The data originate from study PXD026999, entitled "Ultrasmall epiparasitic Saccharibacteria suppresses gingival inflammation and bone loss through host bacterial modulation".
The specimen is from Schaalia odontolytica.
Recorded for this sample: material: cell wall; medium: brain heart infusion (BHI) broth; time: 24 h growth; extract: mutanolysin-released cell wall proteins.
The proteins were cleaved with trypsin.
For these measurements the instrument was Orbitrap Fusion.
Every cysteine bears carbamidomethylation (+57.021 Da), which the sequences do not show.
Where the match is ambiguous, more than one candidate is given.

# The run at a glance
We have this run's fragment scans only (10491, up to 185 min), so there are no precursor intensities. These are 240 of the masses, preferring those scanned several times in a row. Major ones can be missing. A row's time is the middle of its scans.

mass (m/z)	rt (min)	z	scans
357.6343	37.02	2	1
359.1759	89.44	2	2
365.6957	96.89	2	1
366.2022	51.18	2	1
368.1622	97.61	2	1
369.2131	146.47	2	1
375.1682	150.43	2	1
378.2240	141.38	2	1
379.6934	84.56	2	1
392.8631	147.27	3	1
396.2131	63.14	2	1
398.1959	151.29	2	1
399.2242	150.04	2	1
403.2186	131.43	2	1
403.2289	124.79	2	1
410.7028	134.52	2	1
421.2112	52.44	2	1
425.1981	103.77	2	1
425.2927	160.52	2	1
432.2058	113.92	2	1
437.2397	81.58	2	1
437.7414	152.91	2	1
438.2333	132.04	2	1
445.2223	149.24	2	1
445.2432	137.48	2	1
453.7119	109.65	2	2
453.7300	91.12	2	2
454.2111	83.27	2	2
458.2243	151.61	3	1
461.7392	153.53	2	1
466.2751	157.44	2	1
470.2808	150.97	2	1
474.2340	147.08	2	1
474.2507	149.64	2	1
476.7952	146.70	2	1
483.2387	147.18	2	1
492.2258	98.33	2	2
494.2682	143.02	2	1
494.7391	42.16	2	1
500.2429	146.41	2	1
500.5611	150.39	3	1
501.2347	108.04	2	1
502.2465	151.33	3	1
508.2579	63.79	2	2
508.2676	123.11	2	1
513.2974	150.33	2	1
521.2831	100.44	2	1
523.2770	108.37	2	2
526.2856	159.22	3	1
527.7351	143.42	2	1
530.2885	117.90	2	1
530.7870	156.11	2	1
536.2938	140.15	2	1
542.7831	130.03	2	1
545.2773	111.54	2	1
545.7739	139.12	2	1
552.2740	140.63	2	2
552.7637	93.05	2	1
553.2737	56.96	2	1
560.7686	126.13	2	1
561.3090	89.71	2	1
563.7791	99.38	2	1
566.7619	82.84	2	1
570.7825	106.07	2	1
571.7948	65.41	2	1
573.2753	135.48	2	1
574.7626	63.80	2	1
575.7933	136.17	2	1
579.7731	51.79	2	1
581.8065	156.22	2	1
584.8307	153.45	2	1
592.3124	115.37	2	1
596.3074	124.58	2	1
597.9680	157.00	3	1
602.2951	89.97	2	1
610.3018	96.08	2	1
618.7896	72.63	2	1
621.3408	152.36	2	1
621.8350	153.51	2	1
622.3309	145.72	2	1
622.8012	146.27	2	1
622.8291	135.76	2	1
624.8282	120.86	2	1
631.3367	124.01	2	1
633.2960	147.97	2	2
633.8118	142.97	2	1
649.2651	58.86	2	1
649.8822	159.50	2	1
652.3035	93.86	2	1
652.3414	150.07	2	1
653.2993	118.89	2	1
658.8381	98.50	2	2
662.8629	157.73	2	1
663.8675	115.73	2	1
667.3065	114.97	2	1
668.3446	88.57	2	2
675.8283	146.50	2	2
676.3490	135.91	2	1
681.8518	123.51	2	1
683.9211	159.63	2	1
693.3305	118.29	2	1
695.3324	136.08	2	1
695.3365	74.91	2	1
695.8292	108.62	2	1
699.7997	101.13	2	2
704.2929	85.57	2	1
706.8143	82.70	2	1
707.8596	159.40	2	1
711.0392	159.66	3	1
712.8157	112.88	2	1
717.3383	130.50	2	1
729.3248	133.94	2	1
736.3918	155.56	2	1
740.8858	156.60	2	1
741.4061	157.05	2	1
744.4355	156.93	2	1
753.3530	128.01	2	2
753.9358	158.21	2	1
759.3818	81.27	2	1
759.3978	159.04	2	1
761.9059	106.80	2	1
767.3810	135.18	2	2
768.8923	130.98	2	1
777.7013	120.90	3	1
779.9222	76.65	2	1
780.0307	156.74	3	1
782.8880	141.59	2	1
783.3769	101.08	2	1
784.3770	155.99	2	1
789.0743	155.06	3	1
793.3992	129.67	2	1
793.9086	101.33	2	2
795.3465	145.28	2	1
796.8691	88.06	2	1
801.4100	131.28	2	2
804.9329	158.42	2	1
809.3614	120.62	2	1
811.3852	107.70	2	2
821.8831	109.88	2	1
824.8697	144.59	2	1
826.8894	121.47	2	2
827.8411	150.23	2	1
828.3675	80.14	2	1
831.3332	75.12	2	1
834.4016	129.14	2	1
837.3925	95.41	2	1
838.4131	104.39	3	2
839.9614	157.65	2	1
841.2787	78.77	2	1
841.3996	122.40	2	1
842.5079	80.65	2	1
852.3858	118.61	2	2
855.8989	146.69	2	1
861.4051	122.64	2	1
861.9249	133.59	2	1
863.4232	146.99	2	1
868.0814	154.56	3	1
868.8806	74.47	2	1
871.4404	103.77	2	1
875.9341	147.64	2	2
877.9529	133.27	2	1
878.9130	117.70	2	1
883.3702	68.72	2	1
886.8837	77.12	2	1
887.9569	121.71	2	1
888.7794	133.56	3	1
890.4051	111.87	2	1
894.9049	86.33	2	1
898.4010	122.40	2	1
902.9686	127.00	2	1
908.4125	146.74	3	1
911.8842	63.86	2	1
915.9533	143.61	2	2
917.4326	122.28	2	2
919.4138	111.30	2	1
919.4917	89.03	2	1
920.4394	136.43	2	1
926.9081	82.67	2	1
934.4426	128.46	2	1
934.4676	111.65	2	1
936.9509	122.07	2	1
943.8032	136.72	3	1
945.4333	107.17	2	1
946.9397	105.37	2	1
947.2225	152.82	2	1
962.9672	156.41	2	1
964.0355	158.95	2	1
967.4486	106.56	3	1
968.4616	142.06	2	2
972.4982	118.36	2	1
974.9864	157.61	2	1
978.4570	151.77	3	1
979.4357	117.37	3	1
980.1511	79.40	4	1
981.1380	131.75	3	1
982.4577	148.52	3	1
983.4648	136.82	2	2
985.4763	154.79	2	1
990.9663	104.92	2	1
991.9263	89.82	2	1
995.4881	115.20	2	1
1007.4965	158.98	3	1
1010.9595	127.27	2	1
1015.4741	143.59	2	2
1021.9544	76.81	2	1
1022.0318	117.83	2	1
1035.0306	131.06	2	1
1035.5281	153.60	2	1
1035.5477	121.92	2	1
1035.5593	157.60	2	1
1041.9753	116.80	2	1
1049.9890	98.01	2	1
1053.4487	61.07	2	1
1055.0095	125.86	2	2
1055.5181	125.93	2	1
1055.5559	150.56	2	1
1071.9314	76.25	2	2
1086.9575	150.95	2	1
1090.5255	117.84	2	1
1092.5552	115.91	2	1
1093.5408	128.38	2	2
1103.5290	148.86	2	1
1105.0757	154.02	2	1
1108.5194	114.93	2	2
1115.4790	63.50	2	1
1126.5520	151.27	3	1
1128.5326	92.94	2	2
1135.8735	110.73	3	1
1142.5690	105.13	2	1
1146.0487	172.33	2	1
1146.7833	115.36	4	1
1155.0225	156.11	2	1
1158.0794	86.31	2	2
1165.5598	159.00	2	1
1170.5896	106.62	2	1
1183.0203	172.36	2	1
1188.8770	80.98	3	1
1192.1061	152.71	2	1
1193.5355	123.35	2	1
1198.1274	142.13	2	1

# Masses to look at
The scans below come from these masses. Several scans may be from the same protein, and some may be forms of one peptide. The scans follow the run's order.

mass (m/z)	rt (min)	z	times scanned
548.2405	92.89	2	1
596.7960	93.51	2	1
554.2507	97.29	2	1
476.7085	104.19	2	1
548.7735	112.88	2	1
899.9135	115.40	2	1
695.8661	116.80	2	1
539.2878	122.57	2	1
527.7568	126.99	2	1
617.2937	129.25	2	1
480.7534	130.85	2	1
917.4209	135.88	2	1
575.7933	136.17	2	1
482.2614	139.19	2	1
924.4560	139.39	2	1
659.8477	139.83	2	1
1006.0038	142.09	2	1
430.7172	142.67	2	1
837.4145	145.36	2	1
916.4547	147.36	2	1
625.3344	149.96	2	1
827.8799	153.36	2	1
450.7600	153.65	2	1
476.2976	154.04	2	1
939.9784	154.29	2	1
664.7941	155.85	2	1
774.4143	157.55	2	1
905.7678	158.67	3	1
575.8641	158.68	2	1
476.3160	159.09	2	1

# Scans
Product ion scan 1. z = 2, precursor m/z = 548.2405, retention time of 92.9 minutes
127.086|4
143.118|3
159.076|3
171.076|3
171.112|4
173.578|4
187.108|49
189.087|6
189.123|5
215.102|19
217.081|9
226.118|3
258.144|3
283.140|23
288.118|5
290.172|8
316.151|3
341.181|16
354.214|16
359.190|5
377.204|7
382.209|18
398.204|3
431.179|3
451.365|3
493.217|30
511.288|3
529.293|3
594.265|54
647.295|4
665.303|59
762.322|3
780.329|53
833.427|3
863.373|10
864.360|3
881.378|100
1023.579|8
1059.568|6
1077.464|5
First choice: DVTDATGCTR 99%
From: TonB-dependent receptor (APY09_02705, A0A0V8RZD2)
Marked peaks: 159.076 (internal-TG), 187.108 (a2), 189.087 (internal-TD-CO), 215.102 (b2), 217.081 (internal-TD), 288.118 (internal-TDA), 316.151 (b3), 431.179 (b4), 493.217 (y4), 594.265 (y5), 647.295 (y6-H2O), 665.303 (y6), 762.322 (y7-H2O), 780.329 (y7), 863.373 (y8-H2O), 881.378 (y8)

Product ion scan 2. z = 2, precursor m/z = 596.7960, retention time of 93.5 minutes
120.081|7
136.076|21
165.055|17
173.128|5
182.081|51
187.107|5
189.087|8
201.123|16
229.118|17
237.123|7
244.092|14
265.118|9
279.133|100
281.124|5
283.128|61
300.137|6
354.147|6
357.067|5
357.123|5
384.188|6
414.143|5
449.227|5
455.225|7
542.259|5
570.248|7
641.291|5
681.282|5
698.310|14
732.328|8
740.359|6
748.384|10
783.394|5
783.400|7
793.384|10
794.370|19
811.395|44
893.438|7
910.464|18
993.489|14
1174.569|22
First choice: APTANADGLVTY 98%
From: TonB-dependent receptor (APY09_02705, A0A0V8RZD2)
Marked peaks: 136.076 (imm Y), 173.128 (internal-VT-CO), 182.081 (y1), 201.123 (internal-VT), 244.092 (internal-ADG), 265.118 (y2-H2O), 283.128 (y2), 384.188 (internal-PTAN), 455.225 (b5), 570.248 (internal-PTANAD), 641.291 (b7), 681.282 (b8-NH3), 698.310 (b8), 783.400 (a9), 793.384 (b9-H2O), 794.370 (b9-NH3), 811.395 (b9), 893.438 (b10-NH3), 910.464 (b10)

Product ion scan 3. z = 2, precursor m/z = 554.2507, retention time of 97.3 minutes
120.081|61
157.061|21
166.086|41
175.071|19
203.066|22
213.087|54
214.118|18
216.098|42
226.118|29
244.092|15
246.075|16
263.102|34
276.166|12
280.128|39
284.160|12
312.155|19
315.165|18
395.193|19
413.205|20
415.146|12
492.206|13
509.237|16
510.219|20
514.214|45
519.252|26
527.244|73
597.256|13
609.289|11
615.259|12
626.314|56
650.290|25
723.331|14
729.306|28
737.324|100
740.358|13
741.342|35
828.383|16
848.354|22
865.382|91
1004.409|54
First choice: SDPDVTNVNF 99%
From: TonB-dependent receptor (APY09_02705, A0A0V8RZD2)
Marked peaks: 120.081 (imm F), 166.086 (y1), 175.071 (a2), 203.066 (b2), 263.102 (y2-NH3), 280.128 (y2), 312.155 (internal-PDV), 315.165 (internal-VTN), 413.205 (internal-PDVT), 415.146 (b4), 514.214 (b5), 527.244 (internal-PDVTN), 597.256 (b6-H2O), 615.259 (b6), 626.314 (internal-PDVTNV), 729.306 (b7), 828.383 (b8)

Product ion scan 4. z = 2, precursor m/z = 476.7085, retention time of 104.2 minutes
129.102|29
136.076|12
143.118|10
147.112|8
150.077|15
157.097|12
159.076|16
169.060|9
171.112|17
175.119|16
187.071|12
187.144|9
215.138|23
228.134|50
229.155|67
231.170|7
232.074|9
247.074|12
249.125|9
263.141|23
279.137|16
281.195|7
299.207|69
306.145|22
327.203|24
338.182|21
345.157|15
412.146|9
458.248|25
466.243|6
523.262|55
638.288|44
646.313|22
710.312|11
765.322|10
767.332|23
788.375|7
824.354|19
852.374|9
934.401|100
First choice: QGEDGQYR 99%
From: TonB-dependent receptor (APY09_02705, A0A0V8RZD2)
Marked peaks: 136.076 (imm Y), 169.060 (b2-NH3), 175.119 (y1), 338.182 (y2), 412.146 (b4-H2O), 466.243 (y3), 523.262 (y4), 638.288 (y5), 767.332 (y6), 824.354 (y7)

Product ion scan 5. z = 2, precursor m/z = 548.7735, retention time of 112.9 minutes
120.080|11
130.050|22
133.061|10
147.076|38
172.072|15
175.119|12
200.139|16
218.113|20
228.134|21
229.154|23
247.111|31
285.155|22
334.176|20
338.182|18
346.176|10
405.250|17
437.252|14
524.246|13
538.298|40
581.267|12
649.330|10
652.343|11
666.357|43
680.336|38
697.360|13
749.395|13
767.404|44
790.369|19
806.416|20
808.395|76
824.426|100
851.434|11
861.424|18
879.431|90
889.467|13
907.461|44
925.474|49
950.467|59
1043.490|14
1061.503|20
First choice: GNTGTQTVYR 99%
From: TonB-dependent receptor (APY09_02705, A0A0V8RZD2)
Marked peaks: 172.072 (b2), 175.119 (y1), 338.182 (y2), 437.252 (y3), 538.298 (y4), 649.330 (y5-NH3), 666.357 (y5), 749.395 (y6-H2O), 767.404 (y6), 806.416 (y7-H2O), 824.426 (y7), 907.461 (y8-H2O), 925.474 (y8)

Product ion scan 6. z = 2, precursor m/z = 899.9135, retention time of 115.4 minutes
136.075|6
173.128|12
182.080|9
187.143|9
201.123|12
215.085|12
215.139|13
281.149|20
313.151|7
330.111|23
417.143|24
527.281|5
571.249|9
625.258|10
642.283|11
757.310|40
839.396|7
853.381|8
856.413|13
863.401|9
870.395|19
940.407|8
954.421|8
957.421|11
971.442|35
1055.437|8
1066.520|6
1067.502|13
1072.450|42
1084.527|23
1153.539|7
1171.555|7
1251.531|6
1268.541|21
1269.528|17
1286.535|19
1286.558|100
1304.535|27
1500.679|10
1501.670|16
First choice: ITPTNSGNADLSDMTVY 99%
From: TonB-dependent receptor (APY09_02705, A0A0V8RZD2)
Marked peaks: 136.075 (imm Y), 182.080 (y1), 187.143 (a2), 215.139 (b2), 281.149 (y2), 313.151 (internal-PTN), 527.281 (b5), 571.249 (internal-PTNSGN), 856.413 (b9), 954.421 (b10-NH3), 971.442 (b10), 1066.520 (b11-H2O), 1067.502 (b11-NH3), 1084.527 (b11), 1153.539 (b12-H2O), 1171.555 (b12)

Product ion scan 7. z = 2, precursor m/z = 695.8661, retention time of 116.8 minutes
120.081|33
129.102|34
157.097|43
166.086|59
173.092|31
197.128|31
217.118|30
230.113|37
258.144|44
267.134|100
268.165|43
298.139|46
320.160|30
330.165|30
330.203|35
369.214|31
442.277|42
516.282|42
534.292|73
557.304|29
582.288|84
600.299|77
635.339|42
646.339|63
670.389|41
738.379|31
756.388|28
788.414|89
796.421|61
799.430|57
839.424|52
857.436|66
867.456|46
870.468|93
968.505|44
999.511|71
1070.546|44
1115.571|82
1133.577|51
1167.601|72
First choice: GVTPGGSTVTPVATF 90%
From: TonB-dependent receptor (APY09_02705, A0A0V8RZD2)
Marked peaks: 120.081 (imm F), 129.102 (a2), 157.097 (b2), 166.086 (y1), 258.144 (b3), 267.134 (y2), 268.165 (internal-PVA), 320.160 (y3-H2O), 369.214 (internal-TPVA), 516.282 (y5-H2O), 534.292 (y5), 635.339 (y6), 738.379 (b9-H2O), 756.388 (b9), 839.424 (b10-H2O), 857.436 (b10), 1115.571 (y12-H2O), 1133.577 (y12)

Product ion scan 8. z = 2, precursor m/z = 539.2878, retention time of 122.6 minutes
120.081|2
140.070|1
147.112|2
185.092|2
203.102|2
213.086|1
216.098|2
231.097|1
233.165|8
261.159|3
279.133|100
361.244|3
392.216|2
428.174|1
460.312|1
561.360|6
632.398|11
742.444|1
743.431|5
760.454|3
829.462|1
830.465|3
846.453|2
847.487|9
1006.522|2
First choice: ETSQATVTIK 90%
From: TonB-dependent receptor (APY09_02705, A0A0V8RZD2)
Marked peaks: 147.112 (y1), 203.102 (a2), 213.086 (b2-H2O), 231.097 (b2), 361.244 (y3), 428.174 (b4-H2O), 460.312 (y4), 561.360 (y5), 632.398 (y6), 742.444 (y7-H2O), 743.431 (y7-NH3), 760.454 (y7), 830.465 (y8-NH3), 847.487 (y8)

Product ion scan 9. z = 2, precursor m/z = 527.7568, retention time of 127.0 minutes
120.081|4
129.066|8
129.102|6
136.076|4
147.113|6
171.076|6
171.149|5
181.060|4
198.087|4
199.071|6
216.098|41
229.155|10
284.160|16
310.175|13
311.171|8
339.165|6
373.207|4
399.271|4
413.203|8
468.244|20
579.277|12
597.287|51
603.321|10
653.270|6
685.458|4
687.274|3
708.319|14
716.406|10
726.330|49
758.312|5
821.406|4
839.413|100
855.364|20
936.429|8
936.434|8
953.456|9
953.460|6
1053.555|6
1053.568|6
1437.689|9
First choice: TNLEEGTYK 99%
From: TonB-dependent receptor (APY09_02705, A0A0V8RZD2)
Marked peaks: 129.102 (y1-H2O), 136.076 (imm Y), 147.113 (y1), 198.087 (b2-H2O), 199.071 (b2-NH3), 216.098 (b2), 310.175 (y2), 311.171 (b3-H2O), 468.244 (y4), 579.277 (y5-H2O), 597.287 (y5), 708.319 (y6-H2O), 726.330 (y6), 821.406 (y7-H2O), 839.413 (y7), 936.429 (y8-NH3), 953.456 (y8)

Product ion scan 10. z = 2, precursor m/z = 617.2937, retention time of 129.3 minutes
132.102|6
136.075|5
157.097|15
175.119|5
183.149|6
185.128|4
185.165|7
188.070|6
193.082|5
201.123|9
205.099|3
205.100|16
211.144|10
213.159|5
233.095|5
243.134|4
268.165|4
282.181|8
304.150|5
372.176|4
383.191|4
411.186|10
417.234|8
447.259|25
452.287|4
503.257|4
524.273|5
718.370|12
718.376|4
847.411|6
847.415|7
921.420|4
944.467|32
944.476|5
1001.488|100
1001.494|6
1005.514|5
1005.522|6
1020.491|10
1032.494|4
First choice: TMGPENSLQEK 80%; alternatively another sequence or form 20%
From: TonB-dependent receptor (APY09_02705, A0A0V8RZD2), if the peptide is right
Marked peaks: 201.123 (internal-SL), 205.100 (a2), 233.095 (b2), 718.370 (y6), 847.415 (y7), 944.467 (y8), 1001.488 (y9)

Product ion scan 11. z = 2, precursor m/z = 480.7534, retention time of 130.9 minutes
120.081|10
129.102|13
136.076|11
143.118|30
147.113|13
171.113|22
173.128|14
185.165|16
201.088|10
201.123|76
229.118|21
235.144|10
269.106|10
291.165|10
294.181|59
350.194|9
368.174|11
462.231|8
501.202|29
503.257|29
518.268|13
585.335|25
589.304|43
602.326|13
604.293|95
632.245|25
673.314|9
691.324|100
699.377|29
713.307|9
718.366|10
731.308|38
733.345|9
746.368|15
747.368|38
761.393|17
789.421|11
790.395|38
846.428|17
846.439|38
First choice: GLVSPTDGSK 99%
From: TonB-dependent receptor (APY09_02705, A0A0V8RZD2)
Marked peaks: 129.102 (y1-H2O), 143.118 (a2), 147.113 (y1), 171.113 (b2), 291.165 (y3), 604.293 (y6), 673.314 (y7-H2O), 691.324 (y7), 790.395 (y8)

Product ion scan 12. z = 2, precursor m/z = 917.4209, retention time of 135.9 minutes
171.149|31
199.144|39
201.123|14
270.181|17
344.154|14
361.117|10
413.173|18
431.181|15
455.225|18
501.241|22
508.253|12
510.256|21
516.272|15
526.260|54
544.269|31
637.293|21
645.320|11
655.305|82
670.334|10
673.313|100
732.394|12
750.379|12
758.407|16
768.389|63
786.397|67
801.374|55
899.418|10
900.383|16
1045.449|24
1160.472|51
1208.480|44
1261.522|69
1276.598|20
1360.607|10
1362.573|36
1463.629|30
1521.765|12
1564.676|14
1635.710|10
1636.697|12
First choice: VVATTTTDEN[+0.9840]GAYSFEK 98%
From: TonB-dependent receptor (APY09_02705, A0A0V8RZD2)
Marked peaks: 171.149 (a2), 199.144 (b2), 270.181 (b3), 510.256 (y4), 655.305 (y5-H2O), 673.313 (y5), 801.374 (y7), 1045.449 (y9), 1160.472 (y10), 1261.522 (y11), 1362.573 (y12), 1463.629 (y13), 1564.676 (y14), 1635.710 (y15)

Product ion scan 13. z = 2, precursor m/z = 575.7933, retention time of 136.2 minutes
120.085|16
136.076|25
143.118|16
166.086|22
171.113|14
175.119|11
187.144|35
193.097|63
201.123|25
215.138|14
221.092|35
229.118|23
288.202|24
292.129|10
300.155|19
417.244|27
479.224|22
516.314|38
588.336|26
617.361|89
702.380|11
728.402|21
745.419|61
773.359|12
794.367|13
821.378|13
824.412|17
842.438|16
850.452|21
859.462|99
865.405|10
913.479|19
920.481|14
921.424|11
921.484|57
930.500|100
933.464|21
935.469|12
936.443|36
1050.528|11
First choice: GYANQTVELR 90%
From: TonB-dependent receptor (APY09_02705, A0A0V8RZD2)
Marked peaks: 136.076 (imm Y), 175.119 (y1), 193.097 (a2), 201.123 (internal-TV), 221.092 (b2), 229.118 (internal-VE), 288.202 (y2), 292.129 (b3), 417.244 (y3), 516.314 (y4), 617.361 (y5), 745.419 (y6), 842.438 (y7-NH3), 859.462 (y7), 913.479 (y8-NH3), 930.500 (y8)

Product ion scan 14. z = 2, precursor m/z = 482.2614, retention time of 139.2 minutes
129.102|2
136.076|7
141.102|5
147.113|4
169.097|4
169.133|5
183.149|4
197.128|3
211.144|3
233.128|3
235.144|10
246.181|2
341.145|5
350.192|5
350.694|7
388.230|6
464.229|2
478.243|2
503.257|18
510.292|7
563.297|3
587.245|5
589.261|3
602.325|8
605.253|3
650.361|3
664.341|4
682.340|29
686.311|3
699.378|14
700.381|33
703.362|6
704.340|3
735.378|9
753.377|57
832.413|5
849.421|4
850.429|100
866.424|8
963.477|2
First choice: LPAGDYTVK 99%
From: TonB-dependent receptor (APY09_02705, A0A0V8RZD2)
Marked peaks: 129.102 (y1-H2O), 136.076 (imm Y), 141.102 (internal-PA-CO), 147.113 (y1), 169.097 (internal-PA), 183.149 (a2), 211.144 (b2), 246.181 (y2), 341.145 (internal-PAGD), 510.292 (y4), 605.253 (internal-PAGDYT), 682.340 (y6), 753.377 (y7), 832.413 (y8-H2O), 850.429 (y8)

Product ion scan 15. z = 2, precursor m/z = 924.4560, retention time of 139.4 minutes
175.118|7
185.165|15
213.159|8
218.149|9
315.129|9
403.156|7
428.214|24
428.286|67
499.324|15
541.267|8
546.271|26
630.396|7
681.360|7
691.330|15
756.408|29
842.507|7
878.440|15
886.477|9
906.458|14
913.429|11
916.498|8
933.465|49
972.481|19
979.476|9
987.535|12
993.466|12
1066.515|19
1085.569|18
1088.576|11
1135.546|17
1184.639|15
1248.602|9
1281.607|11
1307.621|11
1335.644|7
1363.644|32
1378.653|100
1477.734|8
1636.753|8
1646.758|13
First choice: SNM[+15.9949]TDVVITDPLPACAK 85%; alternatively another sequence or form 15%
From: TonB-dependent receptor (APY09_02705, A0A0V8RZD2)
Marked peaks: 218.149 (y2), 546.271 (y5), 756.408 (y7), 972.481 (y9), 1085.569 (y10), 1184.639 (y11)

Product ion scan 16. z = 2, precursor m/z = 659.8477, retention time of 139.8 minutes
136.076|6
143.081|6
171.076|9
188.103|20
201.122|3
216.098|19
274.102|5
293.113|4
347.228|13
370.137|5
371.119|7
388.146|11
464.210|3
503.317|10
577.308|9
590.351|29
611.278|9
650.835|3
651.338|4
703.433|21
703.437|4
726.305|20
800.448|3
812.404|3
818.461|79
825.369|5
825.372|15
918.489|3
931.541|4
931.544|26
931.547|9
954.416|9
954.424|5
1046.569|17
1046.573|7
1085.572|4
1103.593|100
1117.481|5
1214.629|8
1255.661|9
First choice: NTGDIDLSGVTVK 99%
From: TonB-dependent receptor (APY09_02705, A0A0V8RZD2)
Marked peaks: 188.103 (a2), 201.122 (internal-LS), 216.098 (b2), 274.102 (internal-TGD), 347.228 (y3), 370.137 (b4-H2O), 371.119 (b4-NH3), 388.146 (b4), 503.317 (y5), 590.351 (y6), 650.835 (parent-H2O^2), 651.338 (parent-NH3^2), 703.433 (y7), 800.448 (y8-H2O), 818.461 (y8), 931.547 (y9), 1046.573 (y10), 1085.572 (y11-H2O), 1103.593 (y11)

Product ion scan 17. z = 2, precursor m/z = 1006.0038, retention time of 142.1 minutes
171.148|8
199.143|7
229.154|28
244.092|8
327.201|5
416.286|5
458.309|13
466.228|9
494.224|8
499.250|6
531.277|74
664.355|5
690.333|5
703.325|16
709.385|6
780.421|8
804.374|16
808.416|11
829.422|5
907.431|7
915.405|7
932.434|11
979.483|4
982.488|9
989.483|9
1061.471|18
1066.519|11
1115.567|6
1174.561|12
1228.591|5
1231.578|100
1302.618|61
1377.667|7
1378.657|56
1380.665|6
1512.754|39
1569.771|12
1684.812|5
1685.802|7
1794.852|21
First choice: VVQDGPIAGLEQTGDPDATK 99%
From: TonB-dependent receptor (APY09_02705, A0A0V8RZD2)
Marked peaks: 171.148 (a2), 199.143 (b2), 244.092 (internal-QD), 327.201 (b3), 499.250 (b5), 531.277 (y5), 703.325 (y7), 709.385 (b7), 780.421 (b8), 804.374 (y8), 915.405 (y9-NH3), 932.434 (y9), 1061.471 (y10), 1174.561 (y11), 1231.578 (y12), 1302.618 (y13), 1512.754 (y15), 1569.771 (y16), 1684.812 (y17), 1685.802 (y17 iso1), 1794.852 (y18-H2O)

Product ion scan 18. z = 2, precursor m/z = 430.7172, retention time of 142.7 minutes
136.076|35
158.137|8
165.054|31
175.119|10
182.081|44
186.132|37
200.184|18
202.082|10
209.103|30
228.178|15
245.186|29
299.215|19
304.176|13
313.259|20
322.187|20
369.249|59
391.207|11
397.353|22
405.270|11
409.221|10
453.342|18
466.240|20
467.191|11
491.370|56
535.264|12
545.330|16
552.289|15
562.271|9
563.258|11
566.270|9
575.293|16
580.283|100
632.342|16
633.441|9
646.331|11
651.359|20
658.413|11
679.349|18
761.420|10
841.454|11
First choice: HAISGNVY 99%
From: TonB-dependent receptor (APY09_02705, A0A0V8RZD2)
Marked peaks: 136.076 (imm Y), 182.081 (y1), 209.103 (b2), 304.176 (b3-H2O), 322.187 (b3), 391.207 (b4-H2O), 409.221 (b4), 466.240 (b5), 552.289 (a6), 562.271 (b6-H2O), 563.258 (b6-NH3), 580.283 (b6), 651.359 (a7), 679.349 (b7)

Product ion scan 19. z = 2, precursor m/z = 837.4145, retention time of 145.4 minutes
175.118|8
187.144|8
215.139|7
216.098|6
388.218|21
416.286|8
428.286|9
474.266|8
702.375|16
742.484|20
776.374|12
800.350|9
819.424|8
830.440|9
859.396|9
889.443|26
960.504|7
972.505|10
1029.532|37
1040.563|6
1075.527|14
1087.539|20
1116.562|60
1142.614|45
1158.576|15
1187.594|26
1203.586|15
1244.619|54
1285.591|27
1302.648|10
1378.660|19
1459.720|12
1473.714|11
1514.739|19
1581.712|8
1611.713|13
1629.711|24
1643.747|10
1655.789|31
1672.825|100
First choice: VTSEDPSKDLTPTAGR 55%; alternatively another sequence or form 45%
Marked peaks: 175.118 (y1), 830.440 (y8), 1142.614 (y11), 1473.714 (y14)

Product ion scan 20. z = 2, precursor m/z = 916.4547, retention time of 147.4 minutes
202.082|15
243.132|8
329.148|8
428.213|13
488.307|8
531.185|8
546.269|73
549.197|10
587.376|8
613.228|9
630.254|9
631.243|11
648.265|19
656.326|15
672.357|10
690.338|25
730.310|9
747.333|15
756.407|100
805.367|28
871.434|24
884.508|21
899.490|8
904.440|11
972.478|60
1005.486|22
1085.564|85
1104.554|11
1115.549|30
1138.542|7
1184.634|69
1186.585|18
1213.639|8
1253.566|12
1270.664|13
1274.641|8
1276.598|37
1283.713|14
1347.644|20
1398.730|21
Compared with scan 15, this peptide measures about 16.00 Da lighter. Recurring here: that scan's y5, y7, y9, y10 and y11.
First choice: SNMTDVVITDPLPACAK 99%
From: TonB-dependent receptor (APY09_02705, A0A0V8RZD2)
Marked peaks: 202.082 (b2), 531.185 (b5-H2O), 546.269 (y5), 549.197 (b5), 630.254 (b6-H2O), 631.243 (b6-NH3), 648.265 (b6), 730.310 (b7-NH3), 747.333 (b7), 756.407 (y7), 871.434 (y8), 972.478 (y9), 1085.564 (y10), 1184.634 (y11), 1283.713 (y12), 1398.730 (y13)

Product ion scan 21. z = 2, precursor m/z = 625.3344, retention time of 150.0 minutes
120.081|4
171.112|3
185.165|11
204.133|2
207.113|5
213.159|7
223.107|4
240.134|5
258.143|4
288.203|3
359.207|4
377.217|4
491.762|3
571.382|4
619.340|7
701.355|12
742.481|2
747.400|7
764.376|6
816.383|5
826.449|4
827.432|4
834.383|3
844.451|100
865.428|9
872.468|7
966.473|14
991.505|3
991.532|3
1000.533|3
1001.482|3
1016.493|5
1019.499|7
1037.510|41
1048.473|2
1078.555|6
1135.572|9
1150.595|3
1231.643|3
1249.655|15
First choice: VIATTTTDKDGK 99%
From: TonB-dependent receptor (APY09_02705, A0A0V8RZD2)
Marked peaks: 185.165 (a2), 204.133 (y2), 213.159 (b2), 764.376 (y7), 865.428 (y8), 966.473 (y9), 1019.499 (y10-H2O), 1037.510 (y10), 1150.595 (y11), 1249.655 (parent)

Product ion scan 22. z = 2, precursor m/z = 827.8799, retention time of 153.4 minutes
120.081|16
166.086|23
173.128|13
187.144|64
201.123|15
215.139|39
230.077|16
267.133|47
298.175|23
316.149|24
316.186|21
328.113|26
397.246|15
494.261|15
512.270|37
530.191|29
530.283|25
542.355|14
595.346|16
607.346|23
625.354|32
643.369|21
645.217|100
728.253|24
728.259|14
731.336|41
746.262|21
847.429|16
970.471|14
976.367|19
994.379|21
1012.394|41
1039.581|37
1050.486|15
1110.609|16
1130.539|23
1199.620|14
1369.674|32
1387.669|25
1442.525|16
First choice: DNIDFGYVPDYSIH 50%; alternatively another sequence or form 50%
From: TonB-dependent receptor (APY09_02705, A0A0V8RZD2), if the peptide is right
Marked peaks: 120.081 (imm F), 230.077 (b2), 731.336 (y6), 1050.486 (y9)

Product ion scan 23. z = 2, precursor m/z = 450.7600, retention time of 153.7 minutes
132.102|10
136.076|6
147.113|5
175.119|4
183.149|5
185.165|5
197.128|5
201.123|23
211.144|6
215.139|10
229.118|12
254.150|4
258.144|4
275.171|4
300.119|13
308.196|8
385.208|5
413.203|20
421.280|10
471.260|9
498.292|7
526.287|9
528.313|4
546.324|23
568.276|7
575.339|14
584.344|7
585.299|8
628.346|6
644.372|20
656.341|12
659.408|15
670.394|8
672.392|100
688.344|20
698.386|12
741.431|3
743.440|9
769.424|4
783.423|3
First choice: VEPSDLLK 85%; alternatively another sequence or form 15%
From: TonB-dependent receptor (APY09_02705, A0A0V8RZD2)
Marked peaks: 147.113 (y1), 201.123 (a2), 229.118 (b2), 300.119 (internal-PSD), 385.208 (a4), 413.203 (b4), 526.287 (internal-PSDLL), 575.339 (y5), 672.392 (y6), 783.423 (y7-H2O)

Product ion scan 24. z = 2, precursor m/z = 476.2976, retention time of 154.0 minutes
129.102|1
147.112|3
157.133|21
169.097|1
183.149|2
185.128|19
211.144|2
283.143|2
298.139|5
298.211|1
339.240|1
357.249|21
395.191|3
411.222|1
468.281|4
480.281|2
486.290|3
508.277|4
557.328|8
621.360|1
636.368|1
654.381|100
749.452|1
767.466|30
First choice: AILPAEPIK 99%
From: TonB-dependent receptor (APY09_02705, A0A0V8RZD2)
Marked peaks: 129.102 (y1-H2O), 147.112 (y1), 157.133 (a2), 169.097 (internal-PA), 183.149 (internal-LP-CO), 185.128 (b2), 211.144 (internal-LP), 298.139 (internal-PAE), 298.211 (b3), 339.240 (y3-H2O), 357.249 (y3), 395.191 (internal-PAEP), 411.222 (internal-LPAE), 468.281 (y4-H2O), 486.290 (y4), 508.277 (internal-PAEPI), 557.328 (y5), 636.368 (y6-H2O), 654.381 (y6), 749.452 (y7-H2O), 767.466 (y7)

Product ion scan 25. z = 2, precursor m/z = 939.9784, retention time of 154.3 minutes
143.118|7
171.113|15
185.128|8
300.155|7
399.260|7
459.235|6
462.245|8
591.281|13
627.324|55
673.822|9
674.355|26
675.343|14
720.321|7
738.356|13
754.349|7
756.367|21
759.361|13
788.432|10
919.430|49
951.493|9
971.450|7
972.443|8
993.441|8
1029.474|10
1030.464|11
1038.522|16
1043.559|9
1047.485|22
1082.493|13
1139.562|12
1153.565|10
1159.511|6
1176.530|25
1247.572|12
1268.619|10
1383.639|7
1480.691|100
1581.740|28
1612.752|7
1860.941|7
First choice: LAITPDETSYLSGVEQR 99%
From: TonB-dependent receptor (APY09_02705, A0A0V8RZD2)
Marked peaks: 185.128 (b2), 399.260 (b4), 675.343 (y6), 788.432 (y7), 951.493 (y8), 1038.522 (y9), 1139.562 (y10), 1268.619 (y11), 1383.639 (y12), 1480.691 (y13), 1581.740 (y14)

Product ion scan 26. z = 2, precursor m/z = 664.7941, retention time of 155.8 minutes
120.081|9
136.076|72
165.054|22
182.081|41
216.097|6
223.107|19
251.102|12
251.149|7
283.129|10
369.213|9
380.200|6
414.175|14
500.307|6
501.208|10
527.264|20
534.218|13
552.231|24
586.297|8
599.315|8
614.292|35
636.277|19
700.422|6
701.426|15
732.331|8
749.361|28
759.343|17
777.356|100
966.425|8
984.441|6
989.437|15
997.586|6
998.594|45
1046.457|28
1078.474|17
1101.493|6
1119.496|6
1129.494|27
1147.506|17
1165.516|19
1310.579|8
First choice: YSFEHLPDGTY 99%
From: TonB-dependent receptor (APY09_02705, A0A0V8RZD2)
Marked peaks: 120.081 (imm F), 136.076 (imm Y), 182.081 (y1), 223.107 (a2), 251.102 (b2), 251.149 (internal-HL), 283.129 (y2), 414.175 (internal-FEH), 501.208 (internal-SFEH), 527.264 (internal-FEHL), 534.218 (y5-H2O), 552.231 (y5), 749.361 (a6), 759.343 (b6-H2O), 777.356 (b6), 989.437 (b8), 1046.457 (b9), 1078.474 (y9), 1129.494 (b10-H2O), 1147.506 (b10), 1165.516 (y10)

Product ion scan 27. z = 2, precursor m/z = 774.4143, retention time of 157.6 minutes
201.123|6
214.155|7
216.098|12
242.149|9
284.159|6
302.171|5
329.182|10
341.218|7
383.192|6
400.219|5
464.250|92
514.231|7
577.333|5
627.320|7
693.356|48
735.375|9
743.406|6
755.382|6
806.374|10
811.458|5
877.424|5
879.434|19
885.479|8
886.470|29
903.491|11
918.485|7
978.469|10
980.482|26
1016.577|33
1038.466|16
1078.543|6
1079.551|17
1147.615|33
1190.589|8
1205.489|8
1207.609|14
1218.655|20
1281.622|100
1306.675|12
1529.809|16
First choice: QLVQVTWPGYQTK 99%
From: TonB-dependent receptor (APY09_02705, A0A0V8RZD2)
Marked peaks: 214.155 (a2), 242.149 (b2), 341.218 (b3), 693.356 (y6), 879.434 (y7), 980.482 (y8), 1079.551 (y9), 1190.589 (y10-NH3), 1207.609 (y10), 1306.675 (y11)
Probable second peptide in the scan: TNLAMLQPTIPGYK (2+), giving 216.098 (b2), 329.182 (b3), 400.219 (b4), 464.250 (y4), 577.333 (y5), 903.491 (y8), 1016.577 (y9), 1147.615 (y10), 1218.655 (y11)

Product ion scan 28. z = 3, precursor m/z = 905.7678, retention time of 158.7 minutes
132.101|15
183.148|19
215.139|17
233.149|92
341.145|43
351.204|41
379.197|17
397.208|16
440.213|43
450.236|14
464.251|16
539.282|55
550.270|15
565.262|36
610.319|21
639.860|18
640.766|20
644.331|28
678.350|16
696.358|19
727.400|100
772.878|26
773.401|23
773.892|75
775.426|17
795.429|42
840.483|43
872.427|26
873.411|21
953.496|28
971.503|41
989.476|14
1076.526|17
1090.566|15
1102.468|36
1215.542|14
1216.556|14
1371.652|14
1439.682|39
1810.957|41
First choice: EGPIADLVQTEDPDATKDNTSGDITL 60%; alternatively another sequence or form 40%
From: TonB-dependent receptor (APY09_02705, A0A0V8RZD2), if the peptide is right
Marked peaks: 132.101 (y1), 215.139 (y2-H2O), 233.149 (y2), 379.197 (b4-H2O), 397.208 (b4), 450.236 (b5-H2O), 565.262 (b6-H2O), 678.350 (b7-H2O), 696.358 (b7), 795.429 (b8)

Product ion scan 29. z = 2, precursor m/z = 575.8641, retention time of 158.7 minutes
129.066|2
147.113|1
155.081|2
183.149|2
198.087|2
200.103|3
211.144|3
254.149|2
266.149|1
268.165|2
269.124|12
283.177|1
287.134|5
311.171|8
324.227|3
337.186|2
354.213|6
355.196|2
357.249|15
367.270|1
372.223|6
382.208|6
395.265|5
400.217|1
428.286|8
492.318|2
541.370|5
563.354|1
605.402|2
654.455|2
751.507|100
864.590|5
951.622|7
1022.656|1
First choice: AGASIPIIAPIK 99%
From: TonB-dependent receptor (APY09_02705, A0A0V8RZD2)
Marked peaks: 129.066 (b2), 147.113 (y1), 183.149 (internal-IP-CO), 200.103 (b3), 211.144 (internal-IP), 269.124 (b4-H2O), 287.134 (b4), 324.227 (internal-IPI), 357.249 (y3), 372.223 (a5), 382.208 (b5-H2O), 395.265 (internal-PIIA), 400.217 (b5), 428.286 (y4), 492.318 (internal-PIIAP), 541.370 (y5), 605.402 (internal-PIIAPI), 654.455 (y6), 751.507 (y7), 864.590 (y8), 951.622 (y9), 1022.656 (y10)

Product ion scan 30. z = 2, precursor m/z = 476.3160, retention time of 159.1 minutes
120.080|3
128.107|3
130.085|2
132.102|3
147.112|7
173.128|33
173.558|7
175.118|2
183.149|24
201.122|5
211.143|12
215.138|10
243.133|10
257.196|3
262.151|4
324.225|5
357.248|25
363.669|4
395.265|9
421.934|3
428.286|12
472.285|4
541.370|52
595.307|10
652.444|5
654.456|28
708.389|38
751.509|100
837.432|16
Compared with scan 29, this peptide measures about 199.10 Da lighter. Recurring here: scan 29's y1, y3, y4, y5, y6 and y7. Moved by the same mass: that scan's b5 to 201.122 (b2 here).
First choice: SIPIIAPIK 99%
From: TonB-dependent receptor (APY09_02705, A0A0V8RZD2)
Marked peaks: 130.085 (y1-NH3), 147.112 (y1), 173.128 (a2), 183.149 (internal-IP-CO), 201.122 (b2), 211.143 (internal-IP), 324.225 (internal-IPI), 357.248 (y3), 395.265 (internal-PIIA), 428.286 (y4), 541.370 (y5), 654.456 (y6), 751.509 (y7)

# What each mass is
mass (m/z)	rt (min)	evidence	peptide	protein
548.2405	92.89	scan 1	DVTDATGCTR	TonB-dependent receptor (A0A0V8RZD2)
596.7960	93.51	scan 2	APTANADGLVTY	TonB-dependent receptor (A0A0V8RZD2)
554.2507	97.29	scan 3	SDPDVTNVNF	TonB-dependent receptor (A0A0V8RZD2)
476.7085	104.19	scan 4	QGEDGQYR	TonB-dependent receptor (A0A0V8RZD2)
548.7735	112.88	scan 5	GNTGTQTVYR	TonB-dependent receptor (A0A0V8RZD2)
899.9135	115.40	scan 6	ITPTNSGNADLSDMTVY	TonB-dependent receptor (A0A0V8RZD2)
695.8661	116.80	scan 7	GVTPGGSTVTPVATF	TonB-dependent receptor (A0A0V8RZD2)
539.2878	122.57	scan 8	ETSQATVTIK	TonB-dependent receptor (A0A0V8RZD2)
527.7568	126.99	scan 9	TNLEEGTYK	TonB-dependent receptor (A0A0V8RZD2)
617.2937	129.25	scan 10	TMGPENSLQEK (uncertain)	TonB-dependent receptor (A0A0V8RZD2), if the peptide is right
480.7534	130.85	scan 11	GLVSPTDGSK	TonB-dependent receptor (A0A0V8RZD2)
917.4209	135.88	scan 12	VVATTTTDEN[+0.9840]GAYSFEK	TonB-dependent receptor (A0A0V8RZD2)
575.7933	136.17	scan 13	GYANQTVELR	TonB-dependent receptor (A0A0V8RZD2)
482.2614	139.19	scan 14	LPAGDYTVK	TonB-dependent receptor (A0A0V8RZD2)
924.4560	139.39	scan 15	SNM[+15.9949]TDVVITDPLPACAK	TonB-dependent receptor (A0A0V8RZD2)
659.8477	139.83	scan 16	NTGDIDLSGVTVK	TonB-dependent receptor (A0A0V8RZD2)
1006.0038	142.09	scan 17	VVQDGPIAGLEQTGDPDATK	TonB-dependent receptor (A0A0V8RZD2)
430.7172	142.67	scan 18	HAISGNVY	TonB-dependent receptor (A0A0V8RZD2)
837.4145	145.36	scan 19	VTSEDPSKDLTPTAGR (uncertain)	-
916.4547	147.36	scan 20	SNMTDVVITDPLPACAK	TonB-dependent receptor (A0A0V8RZD2)
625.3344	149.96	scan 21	VIATTTTDKDGK	TonB-dependent receptor (A0A0V8RZD2)
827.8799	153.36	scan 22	DNIDFGYVPDYSIH (only a guess)	TonB-dependent receptor (A0A0V8RZD2), if the peptide is right
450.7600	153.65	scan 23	VEPSDLLK	TonB-dependent receptor (A0A0V8RZD2)
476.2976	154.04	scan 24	AILPAEPIK	TonB-dependent receptor (A0A0V8RZD2)
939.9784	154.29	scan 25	LAITPDETSYLSGVEQR	TonB-dependent receptor (A0A0V8RZD2)
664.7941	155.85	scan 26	YSFEHLPDGTY	TonB-dependent receptor (A0A0V8RZD2)
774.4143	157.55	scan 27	QLVQVTWPGYQTK	TonB-dependent receptor (A0A0V8RZD2)
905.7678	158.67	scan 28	EGPIADLVQTEDPDATKDNTSGDITL (uncertain)	TonB-dependent receptor (A0A0V8RZD2), if the peptide is right
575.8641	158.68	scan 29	AGASIPIIAPIK	TonB-dependent receptor (A0A0V8RZD2)
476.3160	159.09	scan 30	SIPIIAPIK	TonB-dependent receptor (A0A0V8RZD2)

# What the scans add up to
- Scans 1, 2, 3, 4, 5, 6, 7, 8, 9, 11, 12, 13, 14, 15, 16, 17, 18, 20, 21, 23, 24, 25, 26, 27, 29 and 30: 25 peptides of TonB-dependent receptor (APY09_02705, A0A0V8RZD2). These scans cover residues 44-60, 119-130, 152-166, 173-182, 222-238, 375-384, 413-422, 599-621, 727-751, 852-863, 888-896, 1153-1160, 1170-1182, 1247-1256, 1325-1332, 1423-1431, 1652-1671, 1747-1757, 1829-1838, 1844-1869 and 1953-1964 of its 2285 residues. Scans 10, 22 and 28 may belong here too.